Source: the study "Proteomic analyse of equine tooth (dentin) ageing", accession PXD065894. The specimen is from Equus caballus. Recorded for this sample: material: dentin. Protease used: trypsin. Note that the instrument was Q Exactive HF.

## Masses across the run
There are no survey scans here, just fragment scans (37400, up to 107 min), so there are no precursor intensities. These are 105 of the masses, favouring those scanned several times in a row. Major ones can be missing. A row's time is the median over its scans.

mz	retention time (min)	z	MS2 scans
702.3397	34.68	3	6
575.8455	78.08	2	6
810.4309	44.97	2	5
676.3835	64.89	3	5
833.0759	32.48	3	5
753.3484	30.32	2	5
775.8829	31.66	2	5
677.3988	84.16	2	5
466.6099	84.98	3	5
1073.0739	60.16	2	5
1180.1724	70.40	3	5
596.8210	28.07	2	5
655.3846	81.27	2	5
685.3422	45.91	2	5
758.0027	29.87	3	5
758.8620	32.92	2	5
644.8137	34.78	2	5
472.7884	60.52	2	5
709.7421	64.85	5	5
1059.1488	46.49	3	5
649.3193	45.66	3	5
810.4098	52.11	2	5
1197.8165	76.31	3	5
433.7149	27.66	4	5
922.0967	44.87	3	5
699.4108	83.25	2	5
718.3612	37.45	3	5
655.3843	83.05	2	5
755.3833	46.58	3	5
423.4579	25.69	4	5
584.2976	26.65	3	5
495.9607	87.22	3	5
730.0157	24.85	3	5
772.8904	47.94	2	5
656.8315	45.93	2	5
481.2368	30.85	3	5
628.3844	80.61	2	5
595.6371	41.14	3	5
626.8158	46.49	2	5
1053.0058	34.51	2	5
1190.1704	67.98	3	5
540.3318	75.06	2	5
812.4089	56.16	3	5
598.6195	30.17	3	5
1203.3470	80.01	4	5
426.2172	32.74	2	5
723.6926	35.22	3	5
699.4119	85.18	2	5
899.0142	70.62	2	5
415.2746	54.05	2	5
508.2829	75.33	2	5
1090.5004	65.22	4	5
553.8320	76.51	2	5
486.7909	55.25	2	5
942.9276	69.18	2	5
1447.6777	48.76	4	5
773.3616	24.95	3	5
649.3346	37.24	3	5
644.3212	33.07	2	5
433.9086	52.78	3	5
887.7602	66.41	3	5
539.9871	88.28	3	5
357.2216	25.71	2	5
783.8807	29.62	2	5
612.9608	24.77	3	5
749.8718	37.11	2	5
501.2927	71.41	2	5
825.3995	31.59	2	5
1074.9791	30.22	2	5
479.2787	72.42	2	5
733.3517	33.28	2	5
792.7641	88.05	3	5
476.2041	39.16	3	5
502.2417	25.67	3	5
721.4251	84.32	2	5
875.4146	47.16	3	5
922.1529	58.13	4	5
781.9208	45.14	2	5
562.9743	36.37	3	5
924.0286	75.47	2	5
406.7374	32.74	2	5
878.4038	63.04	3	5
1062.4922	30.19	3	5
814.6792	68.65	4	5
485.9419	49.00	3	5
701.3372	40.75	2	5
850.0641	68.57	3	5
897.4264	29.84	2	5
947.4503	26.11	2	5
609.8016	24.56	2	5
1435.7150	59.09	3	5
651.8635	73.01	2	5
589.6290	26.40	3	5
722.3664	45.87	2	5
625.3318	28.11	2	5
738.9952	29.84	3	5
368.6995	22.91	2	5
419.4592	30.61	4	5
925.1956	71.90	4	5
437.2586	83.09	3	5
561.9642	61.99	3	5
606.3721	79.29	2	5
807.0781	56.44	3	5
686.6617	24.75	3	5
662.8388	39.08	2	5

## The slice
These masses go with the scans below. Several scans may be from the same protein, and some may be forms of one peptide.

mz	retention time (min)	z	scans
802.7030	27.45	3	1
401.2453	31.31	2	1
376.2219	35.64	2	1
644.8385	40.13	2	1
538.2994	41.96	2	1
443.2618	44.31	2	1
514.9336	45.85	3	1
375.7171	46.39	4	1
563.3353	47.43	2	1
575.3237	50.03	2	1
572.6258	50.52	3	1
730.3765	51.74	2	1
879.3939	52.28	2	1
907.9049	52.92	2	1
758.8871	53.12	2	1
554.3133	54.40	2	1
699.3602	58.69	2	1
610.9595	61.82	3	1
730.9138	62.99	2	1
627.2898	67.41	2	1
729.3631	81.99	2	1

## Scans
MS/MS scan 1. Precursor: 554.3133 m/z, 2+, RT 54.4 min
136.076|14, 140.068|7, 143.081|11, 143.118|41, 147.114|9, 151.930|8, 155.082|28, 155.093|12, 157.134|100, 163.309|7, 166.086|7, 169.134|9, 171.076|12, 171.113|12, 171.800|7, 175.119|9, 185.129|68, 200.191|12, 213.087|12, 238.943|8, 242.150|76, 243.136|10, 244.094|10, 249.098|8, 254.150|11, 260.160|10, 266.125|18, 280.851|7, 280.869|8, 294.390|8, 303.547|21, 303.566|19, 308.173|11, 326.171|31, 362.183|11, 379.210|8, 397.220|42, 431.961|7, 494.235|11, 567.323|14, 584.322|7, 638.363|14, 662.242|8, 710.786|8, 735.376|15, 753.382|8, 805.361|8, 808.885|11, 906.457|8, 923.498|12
Peak identities: 157.13 [a2+], 242.15 [b3+], 185.13 [b2+], 397.22 [y3+], 143.12 [int. GL-CO], 266.13 [int. HQ], 735.38 [y7-H2O+], 638.36 [y6+], 567.32 [y5+], 171.11 [int. GL], 923.50 [y9+], 308.17 [int. GLH], 243.14 [y2-NH3+], 260.16 [y2+], 244.09 [int. DAG], 379.21 [y3-H2O+], 753.38 [y7+]
Shortlist: {"LAGLDAGLHQL": "99%"}
Protein: C-type lectin domain family 11 member A (CLEC11A, A0A9L0TE40)

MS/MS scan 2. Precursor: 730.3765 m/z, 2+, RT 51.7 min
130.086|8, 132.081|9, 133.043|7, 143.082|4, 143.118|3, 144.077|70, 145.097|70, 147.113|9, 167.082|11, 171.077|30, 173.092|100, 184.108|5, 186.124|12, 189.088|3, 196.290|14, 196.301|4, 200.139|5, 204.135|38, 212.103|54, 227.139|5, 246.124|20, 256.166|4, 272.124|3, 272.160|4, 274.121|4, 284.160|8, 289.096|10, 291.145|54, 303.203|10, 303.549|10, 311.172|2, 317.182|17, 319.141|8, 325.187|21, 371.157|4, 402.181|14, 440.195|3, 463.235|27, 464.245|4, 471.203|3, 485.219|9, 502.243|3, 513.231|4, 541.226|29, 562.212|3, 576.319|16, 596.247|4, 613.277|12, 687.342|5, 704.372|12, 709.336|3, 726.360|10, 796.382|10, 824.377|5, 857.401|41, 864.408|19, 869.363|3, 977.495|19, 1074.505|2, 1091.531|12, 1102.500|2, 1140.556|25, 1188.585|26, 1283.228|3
Peak identities: 173.09 [b2+], 145.10 [a2+], 204.14 [y2+], 463.24 [y4+], 1188.59 [y10+], 325.19 [int. PNL], 864.41 [y7+], 977.50 [y8+], 576.32 [y5+], 402.18 [int. LC(cam)Q], 1091.53 [y9+], 186.12 [y2-H2O+], 613.28 [int. PNLC(cam)Q], 704.37 [y6+], 726.36 [int. PNLC(cam)QL], 303.20 [y3+], 485.22 [int. PNLC(cam)], 147.11 [y1+], 130.09 [y1-NH3+], 133.04 [immonium C(cam)], 272.16 [b3+], 562.21 [int. C(cam)QLC(cam)], 1074.51 [y9-NH3+], 311.17 [int. VPN]
Shortlist: {"TAVPNLC(cam)QLC(cam)VGK": "99%"}
Protein: Serotransferrin (TF, P27425)

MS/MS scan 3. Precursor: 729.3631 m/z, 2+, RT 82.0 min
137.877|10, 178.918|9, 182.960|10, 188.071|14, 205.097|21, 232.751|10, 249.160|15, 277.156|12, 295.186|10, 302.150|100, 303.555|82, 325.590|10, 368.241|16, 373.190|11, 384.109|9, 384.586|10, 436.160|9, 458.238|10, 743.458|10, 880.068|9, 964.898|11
Peak identities: 302.15 [y2+], 205.10 [y1+], 249.16 [a2+], 277.16 [b2+], 373.19 [y3+]
Shortlist: {"LYITTC(cam)SFVAPW": "90%"}
Protein: Metalloproteinase inhibitor 1 (TIMP1, O02722)

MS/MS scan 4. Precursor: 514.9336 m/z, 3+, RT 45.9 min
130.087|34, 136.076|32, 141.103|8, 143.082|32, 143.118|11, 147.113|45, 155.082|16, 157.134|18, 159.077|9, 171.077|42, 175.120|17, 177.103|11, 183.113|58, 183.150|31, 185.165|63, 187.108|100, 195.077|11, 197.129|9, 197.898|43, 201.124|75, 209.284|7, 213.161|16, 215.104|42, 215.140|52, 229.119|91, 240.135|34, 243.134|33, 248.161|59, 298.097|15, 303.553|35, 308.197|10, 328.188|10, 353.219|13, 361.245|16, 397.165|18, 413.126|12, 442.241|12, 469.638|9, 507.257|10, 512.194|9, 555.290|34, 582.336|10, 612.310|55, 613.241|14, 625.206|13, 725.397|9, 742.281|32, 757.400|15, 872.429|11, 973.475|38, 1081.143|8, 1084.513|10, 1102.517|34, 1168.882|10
Peak identities: 229.12 [b2+], 201.12 [a2+], 248.16 [y2+], 147.11 [y1+], 973.48 [y8+], 130.09 [y1-NH3+], 1102.52 [y9+], 397.17 [int. C(cam)HV], 361.25 [y3+], 757.40 [y6+], 413.13 [int. DC(cam)H], 872.43 [y7+], 1084.51 [y9-H2O+], 328.19 [b3+], 512.19 [int. DC(cam)HV]
Shortlist: {"LDVLETDC(cam)HVLTK": "99%"}
Protein: Fetuin B (FETUB, F6RRV1)

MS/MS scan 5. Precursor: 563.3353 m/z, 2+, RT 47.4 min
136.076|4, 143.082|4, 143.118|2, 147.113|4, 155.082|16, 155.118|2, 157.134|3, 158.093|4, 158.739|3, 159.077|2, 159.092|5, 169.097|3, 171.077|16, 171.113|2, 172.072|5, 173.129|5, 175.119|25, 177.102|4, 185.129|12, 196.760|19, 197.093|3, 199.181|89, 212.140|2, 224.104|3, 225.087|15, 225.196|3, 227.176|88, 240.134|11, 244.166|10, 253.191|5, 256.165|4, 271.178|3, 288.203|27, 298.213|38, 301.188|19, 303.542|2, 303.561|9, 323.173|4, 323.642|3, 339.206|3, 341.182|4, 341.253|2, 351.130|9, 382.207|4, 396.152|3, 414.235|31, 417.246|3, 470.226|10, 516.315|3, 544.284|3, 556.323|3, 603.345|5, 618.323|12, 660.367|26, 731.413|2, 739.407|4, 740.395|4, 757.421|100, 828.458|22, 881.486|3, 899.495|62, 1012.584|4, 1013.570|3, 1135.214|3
Peak identities: 757.42 [y7+], 199.18 [a2+], 227.18 [b2+], 899.50 [y9+], 298.21 [b3+], 288.20 [y2+], 660.37 [y6+], 175.12 [y1+], 828.46 [y8+], 155.08 [int. PG], 185.13 [int. LA], 240.13 [int. AAP], 470.23 [int. PGSVE], 603.35 [y5+], 158.09 [y1-NH3+], 256.17 [int. LAA], 143.08 [int. AA], 341.18 [int. PGSV], 740.40 [y7-NH3+], 739.41 [y7-H2O+], 1012.58 [y10+], 417.25 [y3+], 516.32 [y4+], 157.13 [int. LA-CO], 881.49 [y9-H2O+], 271.18 [y2-NH3+], 169.10 [int. AP]
Shortlist: {"LLAAPGSVELR": "99%"}
Protein: Alpha-2-macroglobulin (A2M, F6RI47)

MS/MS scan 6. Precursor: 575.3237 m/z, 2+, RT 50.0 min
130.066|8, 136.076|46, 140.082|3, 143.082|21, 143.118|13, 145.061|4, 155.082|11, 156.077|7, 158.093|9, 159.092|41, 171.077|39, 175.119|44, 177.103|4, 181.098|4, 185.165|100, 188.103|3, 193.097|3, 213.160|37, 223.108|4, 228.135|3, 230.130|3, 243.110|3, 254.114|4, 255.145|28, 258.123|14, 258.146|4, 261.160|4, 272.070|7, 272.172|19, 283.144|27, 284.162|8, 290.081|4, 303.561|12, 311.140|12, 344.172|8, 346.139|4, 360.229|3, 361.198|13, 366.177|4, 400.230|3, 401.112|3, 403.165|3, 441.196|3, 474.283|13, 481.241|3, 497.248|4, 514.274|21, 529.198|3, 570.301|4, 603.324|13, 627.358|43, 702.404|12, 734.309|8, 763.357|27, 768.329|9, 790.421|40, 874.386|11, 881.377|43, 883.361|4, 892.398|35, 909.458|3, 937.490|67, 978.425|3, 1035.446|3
Peak identities: 185.17 [a2+], 937.49 [y7+], 136.08 [immonium Y], 175.12 [y1+], 627.36 [y5+], 790.42 [y6+], 213.16 [b2+], 255.15 [y2-NH3+], 283.14 [int. FY-CO], 514.27 [y4+], 272.17 [y2+], 311.14 [int. FY], 158.09 [y1-NH3+], 261.16 [int. IF], 497.25 [y4-NH3+], 400.23 [y3+], 228.14 [int. IN], 360.23 [b3+], 243.11 [int. NQ]
Shortlist: {"VIFYINQPR": "99%"}
Protein: Fetuin B (FETUB, F6RRV1)

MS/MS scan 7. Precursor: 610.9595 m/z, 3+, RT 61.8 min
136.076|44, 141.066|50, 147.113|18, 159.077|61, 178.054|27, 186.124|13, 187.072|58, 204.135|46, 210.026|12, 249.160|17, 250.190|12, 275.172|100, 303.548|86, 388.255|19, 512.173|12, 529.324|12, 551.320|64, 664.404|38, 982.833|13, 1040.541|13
Peak identities: 275.17 [y3+], 551.32 [y5+], 159.08 [a2+], 187.07 [b2+], 204.14 [y2+], 136.08 [immonium Y], 664.40 [y6+], 388.26 [y4+], 147.11 [y1+], 186.12 [y2-H2O+]
Shortlist: {"GEADAMSLDGGYLYIAGK": "50%", "GEADAM(ox)SLDGGFIYIAGK": "40%"}
The fragments do not clearly separate these candidates.

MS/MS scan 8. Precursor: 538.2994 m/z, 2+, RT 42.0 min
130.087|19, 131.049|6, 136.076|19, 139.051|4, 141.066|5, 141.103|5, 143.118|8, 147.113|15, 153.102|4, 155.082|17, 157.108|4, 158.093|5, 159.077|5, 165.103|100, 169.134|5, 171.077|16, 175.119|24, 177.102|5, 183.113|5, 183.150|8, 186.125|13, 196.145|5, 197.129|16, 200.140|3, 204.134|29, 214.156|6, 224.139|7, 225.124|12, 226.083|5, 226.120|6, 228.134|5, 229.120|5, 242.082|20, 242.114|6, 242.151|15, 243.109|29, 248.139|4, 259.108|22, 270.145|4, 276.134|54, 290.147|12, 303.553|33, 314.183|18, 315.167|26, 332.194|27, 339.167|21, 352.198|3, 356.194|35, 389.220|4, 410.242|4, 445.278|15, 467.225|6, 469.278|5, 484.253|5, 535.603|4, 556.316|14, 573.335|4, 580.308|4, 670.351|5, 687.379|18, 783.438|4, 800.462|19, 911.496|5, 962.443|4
Peak identities: 276.13 [b2+], 356.19 [int. QLN], 204.13 [y2+], 332.19 [y3+], 315.17 [y3-NH3+], 259.11 [b2-NH3+], 130.09 [y1-NH3+], 800.46 [y7+], 687.38 [y6+], 314.18 [y3-H2O+], 147.11 [y1+], 445.28 [y4+], 186.13 [y2-H2O+], 670.35 [y6-NH3+], 484.25 [int. QLNQ], 911.50 [y8-NH3+], 469.28 [int. LNQL], 389.22 [b3+], 573.34 [y5+], 783.44 [y7-NH3+], 248.14 [a2+]
Shortlist: {"FQLNQLQGK": "99%"}
Protein: Serotransferrin (TF, P27425)

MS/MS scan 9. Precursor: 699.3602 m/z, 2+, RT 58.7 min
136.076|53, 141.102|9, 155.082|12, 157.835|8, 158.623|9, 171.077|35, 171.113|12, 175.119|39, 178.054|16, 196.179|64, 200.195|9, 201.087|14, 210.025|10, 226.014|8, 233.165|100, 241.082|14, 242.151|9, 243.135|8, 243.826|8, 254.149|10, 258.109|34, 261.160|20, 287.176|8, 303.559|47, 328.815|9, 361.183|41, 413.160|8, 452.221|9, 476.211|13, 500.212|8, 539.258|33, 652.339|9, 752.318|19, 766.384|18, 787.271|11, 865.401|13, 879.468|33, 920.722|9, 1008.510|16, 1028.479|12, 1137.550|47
Peak identities: 233.17 [a2+], 136.08 [immonium Y], 1137.55 [y9+], 175.12 [y1+], 879.47 [y7+], 539.26 [y4+], 261.16 [b2+], 766.38 [y6+], 1008.51 [y8+], 652.34 [y5+], 452.22 [y3+], 243.14 [int. LE]
Shortlist: {"FLEELNLSYNR": "99%"}
Protein: Podocan (PODN, A0A9L0TSA6)

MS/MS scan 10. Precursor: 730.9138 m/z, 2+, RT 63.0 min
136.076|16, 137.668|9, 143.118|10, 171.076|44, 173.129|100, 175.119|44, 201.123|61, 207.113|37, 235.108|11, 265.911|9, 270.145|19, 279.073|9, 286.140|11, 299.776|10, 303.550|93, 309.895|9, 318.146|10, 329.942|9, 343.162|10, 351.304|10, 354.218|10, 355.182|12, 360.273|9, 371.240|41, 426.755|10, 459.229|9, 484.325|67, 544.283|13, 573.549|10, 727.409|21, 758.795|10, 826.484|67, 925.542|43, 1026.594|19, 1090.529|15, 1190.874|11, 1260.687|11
Peak identities: 173.13 [a2+], 484.33 [y4+], 826.48 [y7+], 201.12 [b2+], 175.12 [y1+], 925.54 [y8+], 371.24 [y3+], 207.11 [int. SF-CO], 727.41 [y6+], 270.15 [b3-H2O+], 1026.59 [y9+], 235.11 [int. SF], 1260.69 [y11+], 343.16 [int. VQD], 354.22 [y3-NH3+]
Shortlist: {"SLSFTVVQDIPVR": "99%"}
Protein: Alpha-2-macroglobulin (A2M, F6RI47)

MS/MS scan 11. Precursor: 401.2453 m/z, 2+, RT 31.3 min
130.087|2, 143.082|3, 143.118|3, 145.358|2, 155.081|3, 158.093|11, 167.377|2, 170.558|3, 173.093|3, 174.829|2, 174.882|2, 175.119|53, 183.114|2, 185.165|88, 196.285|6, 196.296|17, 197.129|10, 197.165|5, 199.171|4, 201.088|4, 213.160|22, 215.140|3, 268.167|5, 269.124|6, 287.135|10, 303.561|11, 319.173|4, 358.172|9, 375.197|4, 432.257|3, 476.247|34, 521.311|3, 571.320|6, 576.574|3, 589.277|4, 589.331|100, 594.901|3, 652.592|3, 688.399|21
Peak identities: 589.33 [y5+], 185.17 [a2+], 175.12 [y1+], 476.25 [y4+], 213.16 [b2+], 688.40 [y6+], 158.09 [y1-NH3+], 197.13 [int. LT-H2O], 287.14 [y2-NH3+], 358.17 [y3-NH3+], 571.32 [y5-H2O+], 201.09 [int. AE], 375.20 [y3+], 155.08 [int. TA-H2O], 173.09 [int. TA], 215.14 [int. LT]
Shortlist: {"IVLTAER": "99%"}
Protein: Collagen alpha-3(VI) chain (COL6A3, A0A5F5PTP6)

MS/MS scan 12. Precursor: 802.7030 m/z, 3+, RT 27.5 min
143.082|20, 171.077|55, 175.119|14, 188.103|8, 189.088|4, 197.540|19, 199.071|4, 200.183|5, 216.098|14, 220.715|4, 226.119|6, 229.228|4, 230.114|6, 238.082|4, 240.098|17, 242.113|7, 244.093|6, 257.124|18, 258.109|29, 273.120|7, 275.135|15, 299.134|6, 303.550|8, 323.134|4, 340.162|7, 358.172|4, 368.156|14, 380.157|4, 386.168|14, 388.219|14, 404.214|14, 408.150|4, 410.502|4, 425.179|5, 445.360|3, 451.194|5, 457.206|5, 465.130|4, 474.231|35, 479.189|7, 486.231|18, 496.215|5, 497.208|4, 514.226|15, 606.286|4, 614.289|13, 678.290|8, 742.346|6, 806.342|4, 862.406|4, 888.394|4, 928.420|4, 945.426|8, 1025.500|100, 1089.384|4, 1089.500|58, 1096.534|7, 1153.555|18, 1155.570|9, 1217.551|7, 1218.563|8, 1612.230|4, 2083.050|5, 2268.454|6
Peak identities: none made
Shortlist: unassigned

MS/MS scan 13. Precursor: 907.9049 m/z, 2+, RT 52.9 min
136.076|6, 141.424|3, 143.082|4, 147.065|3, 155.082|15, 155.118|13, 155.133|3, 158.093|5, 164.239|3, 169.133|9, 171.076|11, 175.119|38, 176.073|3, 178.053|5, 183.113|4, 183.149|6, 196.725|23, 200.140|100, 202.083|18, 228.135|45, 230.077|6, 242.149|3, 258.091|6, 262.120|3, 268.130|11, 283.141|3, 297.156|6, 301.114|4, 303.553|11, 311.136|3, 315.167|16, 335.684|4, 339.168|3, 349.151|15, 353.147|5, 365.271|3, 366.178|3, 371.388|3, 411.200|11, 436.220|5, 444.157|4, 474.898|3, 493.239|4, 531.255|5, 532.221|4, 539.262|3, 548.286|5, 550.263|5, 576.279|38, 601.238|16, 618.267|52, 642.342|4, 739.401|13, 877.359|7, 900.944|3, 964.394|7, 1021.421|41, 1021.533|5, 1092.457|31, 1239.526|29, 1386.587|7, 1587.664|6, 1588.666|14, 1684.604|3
Peak identities: 200.14 [a2+], 618.27 [y5+], 228.14 [b2+], 1021.42 [y9+], 175.12 [y1+], 576.28 [b5+], 1092.46 [y10+], 1239.53 [y11+], 202.08 [int. SN], 601.24 [y5-NH3+], 315.17 [b3+], 349.15 [int. SNF], 411.20 [b4-H2O+], 964.39 [y8+], 877.36 [y7+], 1386.59 [y12+], 1587.66 [y14+], 258.09 [int. PC(cam)], 297.16 [b3-H2O+], 158.09 [y1-NH3+], 548.29 [a5+], 444.16 [int. PC(cam)AD], 262.12 [int. NF]
Shortlist: {"(cam)-AVSNFFAGSC(cam)VPC(cam)ADR": "75%"}
Protein: Serotransferrin (TF, P27425), if the peptide is right

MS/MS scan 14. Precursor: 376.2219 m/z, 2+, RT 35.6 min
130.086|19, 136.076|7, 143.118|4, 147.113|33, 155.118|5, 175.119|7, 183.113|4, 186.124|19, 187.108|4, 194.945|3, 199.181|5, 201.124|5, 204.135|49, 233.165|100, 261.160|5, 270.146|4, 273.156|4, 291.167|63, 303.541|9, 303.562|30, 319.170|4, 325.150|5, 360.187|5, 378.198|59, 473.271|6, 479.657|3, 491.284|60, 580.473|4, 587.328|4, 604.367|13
Peak identities: 233.17 [a2+], 291.17 [y3+], 491.28 [y5+], 378.20 [y4+], 204.14 [y2+], 147.11 [y1+], 186.12 [y2-H2O+], 130.09 [y1-NH3+], 604.37 [y6+], 473.27 [y5-H2O+], 261.16 [b2+], 201.12 [int. LS], 360.19 [y4-H2O+], 273.16 [y3-H2O+], 183.11 [int. LS-H2O], 187.11 [y2-NH3+]
Shortlist: {"FILSSGK": "99%"}
Protein: Calreticulin (A0A9L0RBQ7)

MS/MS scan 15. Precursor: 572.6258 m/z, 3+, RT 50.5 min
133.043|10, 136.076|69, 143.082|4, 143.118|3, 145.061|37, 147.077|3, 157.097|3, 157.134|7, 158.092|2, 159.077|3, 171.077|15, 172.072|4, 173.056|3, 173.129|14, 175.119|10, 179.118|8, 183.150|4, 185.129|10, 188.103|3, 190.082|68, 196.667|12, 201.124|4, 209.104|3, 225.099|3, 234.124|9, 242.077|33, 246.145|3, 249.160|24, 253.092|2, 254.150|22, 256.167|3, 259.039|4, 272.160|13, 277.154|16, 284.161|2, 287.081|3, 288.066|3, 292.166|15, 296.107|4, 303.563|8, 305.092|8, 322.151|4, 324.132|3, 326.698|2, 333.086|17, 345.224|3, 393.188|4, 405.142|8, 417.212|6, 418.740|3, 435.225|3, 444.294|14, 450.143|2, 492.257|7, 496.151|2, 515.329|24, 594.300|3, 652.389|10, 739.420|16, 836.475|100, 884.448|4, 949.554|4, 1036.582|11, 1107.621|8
Peak identities: 836.48 [y8+], 136.08 [immonium Y], 145.06 [a1+], 249.16 [int. YL-CO], 515.33 [y5+], 254.15 [int. LAS-H2O], 333.09 [b2+], 277.15 [int. YL], 739.42 [y7+], 173.13 [int. SI-CO], 444.29 [y4+], 272.16 [int. LAS], 1036.58 [y10+], 133.04 [immonium C(cam)], 652.39 [y6+], 185.13 [int. LA], 175.12 [y1+], 305.09 [a2+], 1107.62 [y11+], 492.26 [int. PSHAV], 157.13 [int. LA-CO], 201.12 [int. SI], 393.19 [int. PSHA], 322.15 [int. PSH], 949.55 [y9+], 159.08 [int. AS], 225.10 [int. SH], 418.74 [y8++], 209.10 [int. HA], 345.22 [y3+], 435.23 [int. YLAS], 173.06 [b1+], 496.15 [b3+], 326.70 [y6++], 158.09 [y1-NH3+]
Shortlist: {"(cam)-DC(cam)YLASIPSHAVVAR": "80%", "D(cam)C(cam)YLASIPSHAVVAR": "10%"}
The fragments leave the site open.
Protein: Serotransferrin (TF, P27425)

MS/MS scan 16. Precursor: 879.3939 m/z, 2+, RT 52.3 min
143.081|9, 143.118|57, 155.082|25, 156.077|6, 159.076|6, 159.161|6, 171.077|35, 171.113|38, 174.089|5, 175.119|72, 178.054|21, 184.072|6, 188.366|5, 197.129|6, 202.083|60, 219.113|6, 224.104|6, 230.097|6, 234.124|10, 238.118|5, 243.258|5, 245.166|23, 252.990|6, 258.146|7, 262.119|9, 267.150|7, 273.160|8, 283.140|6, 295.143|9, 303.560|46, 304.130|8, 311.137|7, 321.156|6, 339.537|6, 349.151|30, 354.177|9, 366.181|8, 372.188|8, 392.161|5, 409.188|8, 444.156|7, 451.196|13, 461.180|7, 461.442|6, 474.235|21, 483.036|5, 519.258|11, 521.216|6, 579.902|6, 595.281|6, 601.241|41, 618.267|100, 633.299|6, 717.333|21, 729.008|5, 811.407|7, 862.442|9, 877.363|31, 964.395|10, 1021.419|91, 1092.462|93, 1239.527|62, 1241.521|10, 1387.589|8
Peak identities: 618.27 [y5+], 1092.46 [y10+], 1021.42 [y9+], 175.12 [y1+], 1239.53 [y11+], 202.08 [int. SN], 143.12 [a2+], 601.24 [y5-NH3+], 171.11 [b2+], 877.36 [y7+], 349.15 [int. SNF], 717.33 [y6+], 519.26 [b5+], 964.40 [y8+], 234.12 [int. NF-CO], 262.12 [int. NF], 354.18 [b4-H2O+], 295.14 [int. FF], 409.19 [int. NFF], 372.19 [b4+], 366.18 [int. FFA], 258.15 [b3+], 267.15 [int. FF-CO], 444.16 [int. PC(cam)AD], 184.07 [int. SN-H2O], 219.11 [int. FA], 197.13 [int. VP], 521.22 [y4+], 174.09 [int. SN-CO]
Shortlist: {"AVSNFFAGSC(cam)VPC(cam)ADR": "99%"}
Protein: Serotransferrin (TF, P27425)

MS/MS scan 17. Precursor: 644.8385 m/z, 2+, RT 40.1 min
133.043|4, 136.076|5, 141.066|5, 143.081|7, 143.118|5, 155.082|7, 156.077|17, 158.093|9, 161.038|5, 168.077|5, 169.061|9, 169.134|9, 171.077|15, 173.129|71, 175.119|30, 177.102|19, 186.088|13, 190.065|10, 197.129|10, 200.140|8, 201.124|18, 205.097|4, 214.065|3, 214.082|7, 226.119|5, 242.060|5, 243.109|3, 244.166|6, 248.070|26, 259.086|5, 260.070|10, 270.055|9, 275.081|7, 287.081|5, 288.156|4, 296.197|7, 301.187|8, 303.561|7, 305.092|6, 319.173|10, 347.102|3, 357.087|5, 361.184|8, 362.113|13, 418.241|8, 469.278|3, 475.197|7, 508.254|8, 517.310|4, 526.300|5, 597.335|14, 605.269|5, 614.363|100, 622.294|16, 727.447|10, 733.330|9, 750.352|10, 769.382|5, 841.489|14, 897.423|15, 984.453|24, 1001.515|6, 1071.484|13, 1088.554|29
Peak identities: 614.36 [y6+], 173.13 [a2+], 175.12 [y1+], 1088.55 [y10+], 248.07 [int. SC(cam)], 201.12 [b2+], 841.49 [y8+], 597.34 [y6-NH3+], 362.11 [int. SC(cam)N], 197.13 [int. PV], 727.45 [y7+], 319.17 [y3+], 158.09 [y1-NH3+], 169.13 [int. PV-CO], 418.24 [y4+], 275.08 [int. C(cam)N], 475.20 [int. SC(cam)NI], 296.20 [int. PVV], 1001.52 [y9+], 517.31 [y5+], 133.04 [immonium C(cam)], 288.16 [b3+]
Shortlist: {"TVSC(cam)NIPVVSGR": "99%"}
Protein: Fibrinogen beta chain (FGB, F6PH38)

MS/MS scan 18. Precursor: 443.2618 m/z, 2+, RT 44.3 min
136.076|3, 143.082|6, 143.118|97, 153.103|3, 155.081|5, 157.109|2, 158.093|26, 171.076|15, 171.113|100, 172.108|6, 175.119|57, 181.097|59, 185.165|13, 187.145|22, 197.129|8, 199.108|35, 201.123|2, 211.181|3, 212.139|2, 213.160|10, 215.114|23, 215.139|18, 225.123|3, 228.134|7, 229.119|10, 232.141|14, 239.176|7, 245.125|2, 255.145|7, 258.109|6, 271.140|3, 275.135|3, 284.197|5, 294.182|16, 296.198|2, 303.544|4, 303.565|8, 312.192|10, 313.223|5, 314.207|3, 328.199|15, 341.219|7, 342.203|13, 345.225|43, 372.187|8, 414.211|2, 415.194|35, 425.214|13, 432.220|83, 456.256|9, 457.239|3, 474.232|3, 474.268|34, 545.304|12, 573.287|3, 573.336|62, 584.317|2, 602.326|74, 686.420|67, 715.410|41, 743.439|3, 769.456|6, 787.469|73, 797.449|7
Peak identities: 171.11 [b1+], 143.12 [a1+], 602.33 [y6+], 175.12 [y1+], 715.41 [y7+], 474.27 [y4+], 158.09 [y1-NH3+], 545.30 [y5+], 456.26 [y4-H2O+], 341.22 [b3+], 258.11 [int. ADA], 313.22 [a3+], 284.20 [b2+], 457.24 [y4-NH3+], 584.32 [y6-H2O+], 157.11 [y1-H2O+]
Shortlist: {"(cam)-IIGADALR": "90%"}
Protein: KIAA1671 (KIAA1671, A0A9L0RSG3)

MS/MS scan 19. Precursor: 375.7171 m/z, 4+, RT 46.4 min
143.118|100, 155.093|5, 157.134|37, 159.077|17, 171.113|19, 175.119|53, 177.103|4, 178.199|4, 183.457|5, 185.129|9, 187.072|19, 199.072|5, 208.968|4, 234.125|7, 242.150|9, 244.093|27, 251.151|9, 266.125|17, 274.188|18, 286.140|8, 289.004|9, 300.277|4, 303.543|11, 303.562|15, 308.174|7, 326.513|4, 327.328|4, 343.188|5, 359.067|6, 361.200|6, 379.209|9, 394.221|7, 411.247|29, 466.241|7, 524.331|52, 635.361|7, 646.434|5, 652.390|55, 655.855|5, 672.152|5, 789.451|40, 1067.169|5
Against scan 1, the neutral mass is about 392.23 Da heavier. The peaks in common include scan 1's b2+ and b3+. Moved by the same mass: that scan's y2+ to 652.39 (y5+ here), y3+ to 789.45 (y6+ here).
Peak identities: 143.12 [int. GL-CO], 652.39 [y5+], 175.12 [y1+], 524.33 [y4+], 789.45 [y6+], 157.13 [a2+], 411.25 [y3+], 244.09 [int. DAG], 187.07 [int. DA], 171.11 [int. GL], 274.19 [y2+], 159.08 [int. DA-CO], 266.13 [int. HQ], 379.21 [int. LHQ], 251.15 [int. LH], 242.15 [b3+], 185.13 [b2+], 286.14 [int. GLD], 394.22 [y3-NH3+], 635.36 [y5-NH3+], 308.17 [int. GLH]
Shortlist: {"LAGLDAGLHQLHVR": "99%"}
Protein: C-type lectin domain family 11 member A (CLEC11A, A0A9L0TE40)

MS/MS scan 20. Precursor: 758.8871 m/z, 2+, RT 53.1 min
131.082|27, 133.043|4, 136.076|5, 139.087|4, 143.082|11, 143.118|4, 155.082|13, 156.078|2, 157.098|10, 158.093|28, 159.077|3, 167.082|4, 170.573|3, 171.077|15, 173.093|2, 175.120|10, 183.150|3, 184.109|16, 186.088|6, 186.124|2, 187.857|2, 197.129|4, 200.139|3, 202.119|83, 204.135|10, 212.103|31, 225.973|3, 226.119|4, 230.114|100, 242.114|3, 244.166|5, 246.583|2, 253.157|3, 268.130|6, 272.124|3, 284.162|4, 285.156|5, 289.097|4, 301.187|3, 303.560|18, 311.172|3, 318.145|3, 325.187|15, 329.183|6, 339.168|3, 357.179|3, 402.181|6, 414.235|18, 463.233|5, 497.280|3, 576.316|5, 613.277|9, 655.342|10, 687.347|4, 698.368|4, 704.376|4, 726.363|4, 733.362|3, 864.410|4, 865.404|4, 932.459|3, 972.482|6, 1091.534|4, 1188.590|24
Against scan 2, this peptide measures about 57.02 Da heavier. Shared peaks include scan 2's y2+, y4+, y5+, y6+, y7+, y9+ and y10+. Moved by the same mass: that scan's b2+ to 230.11, b3+ to 329.18.
Peak identities: 230.11 [b2+], 202.12 [a2+], 212.10 [b2-H2O+], 131.08 [a1+], 1188.59 [y10+], 325.19 [int. PNL], 157.10 [int. VG], 204.14 [y2+], 613.28 [int. PNLC(cam)Q], 329.18 [b3+], 402.18 [int. LC(cam)Q], 463.23 [y4+], 576.32 [y5+], 1091.53 [y9+], 726.36 [int. PNLC(cam)QL], 133.04 [immonium C(cam)], 289.10 [int. C(cam)Q], 704.38 [y6+], 864.41 [y7+], 687.35 [y6-NH3+], 197.13 [int. VP], 301.19 [a3+], 159.08 [b1+], 311.17 [b3-H2O+], 186.12 [y2-H2O+]
Shortlist: {"(cam)-TAVPNLC(cam)QLC(cam)VGK": "90%"}
Protein: Serotransferrin (TF, P27425)

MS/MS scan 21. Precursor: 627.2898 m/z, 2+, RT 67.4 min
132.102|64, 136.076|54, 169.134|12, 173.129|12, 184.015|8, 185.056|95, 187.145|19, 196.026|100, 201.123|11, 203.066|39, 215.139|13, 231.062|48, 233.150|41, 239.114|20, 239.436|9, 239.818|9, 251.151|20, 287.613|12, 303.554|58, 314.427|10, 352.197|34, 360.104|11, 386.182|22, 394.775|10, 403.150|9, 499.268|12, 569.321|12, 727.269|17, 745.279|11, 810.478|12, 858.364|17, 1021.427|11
Peak identities: 132.10 [y1+], 136.08 [immonium Y], 231.06 [b2+], 233.15 [y2+], 203.07 [a2+], 352.20 [int. THL], 386.18 [int. FTH], 727.27 [b6-H2O+], 858.36 [b7+], 215.14 [y2-H2O+], 499.27 [int. FTHL], 1021.43 [b8+], 360.10 [b3+], 745.28 [b6+]
Shortlist: {"DDEFTHLYTL": "99%"}
Protein: Calreticulin (A0A9L0RBQ7)

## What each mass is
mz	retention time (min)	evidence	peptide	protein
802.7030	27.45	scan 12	unlabelled	-
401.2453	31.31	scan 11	IVLTAER	COL6A3
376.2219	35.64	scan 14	FILSSGK	Calreticulin (A0A9L0RBQ7)
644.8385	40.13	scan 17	TVSC(cam)NIPVVSGR	FGB
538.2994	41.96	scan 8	FQLNQLQGK	TF
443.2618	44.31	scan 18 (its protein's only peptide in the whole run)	(cam)-IIGADALR	KIAA1671 (A0A9L0RSG3) (rests on one peptide)
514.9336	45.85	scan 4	LDVLETDC(cam)HVLTK	FETUB
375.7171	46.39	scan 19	LAGLDAGLHQLHVR	CLEC11A
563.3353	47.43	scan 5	LLAAPGSVELR	A2M
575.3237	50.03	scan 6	VIFYINQPR	FETUB
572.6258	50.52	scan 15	(cam)-DC(cam)YLASIPSHAVVAR (site uncertain)	TF
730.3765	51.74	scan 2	TAVPNLC(cam)QLC(cam)VGK	TF
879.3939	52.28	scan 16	AVSNFFAGSC(cam)VPC(cam)ADR	TF
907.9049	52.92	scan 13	(cam)-AVSNFFAGSC(cam)VPC(cam)ADR (uncertain)	TF, if the peptide is right
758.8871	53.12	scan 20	(cam)-TAVPNLC(cam)QLC(cam)VGK	TF
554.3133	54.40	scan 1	LAGLDAGLHQL	CLEC11A
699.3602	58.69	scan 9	FLEELNLSYNR	PODN
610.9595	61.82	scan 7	GEADAMSLDGGYLYIAGK (only a guess)	-
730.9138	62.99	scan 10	SLSFTVVQDIPVR	A2M
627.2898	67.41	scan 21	DDEFTHLYTL	Calreticulin (A0A9L0RBQ7)
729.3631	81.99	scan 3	LYITTC(cam)SFVAPW	TIMP1

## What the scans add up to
- Scans 1 and 19: 2 peptides of C-type lectin domain family 11 member A (CLEC11A, A0A9L0TE40). These scans cover residues 147-160 of its 355 residues.
- Scans 2, 8, 15, 16 and 20: 4 peptides of Serotransferrin (TF, P27425). These scans cover residues 123-131, 165-193 and 261-275 of its 706 residues. Scan 13 may belong here too.
- Scans 4 and 6: 2 peptides of Fetuin B (FETUB, F6RRV1). These scans cover residues 91-103 and 124-132 of its 371 residues.
- Scans 5 and 10: 2 peptides of Alpha-2-macroglobulin (A2M, F6RI47). These scans cover residues 705-715 and 1430-1442 of its 1476 residues.
- Scans 14 and 21: 2 peptides of Calreticulin (A0A9L0RBQ7). These scans cover residues 49-55 and 165-174 of its 412 residues.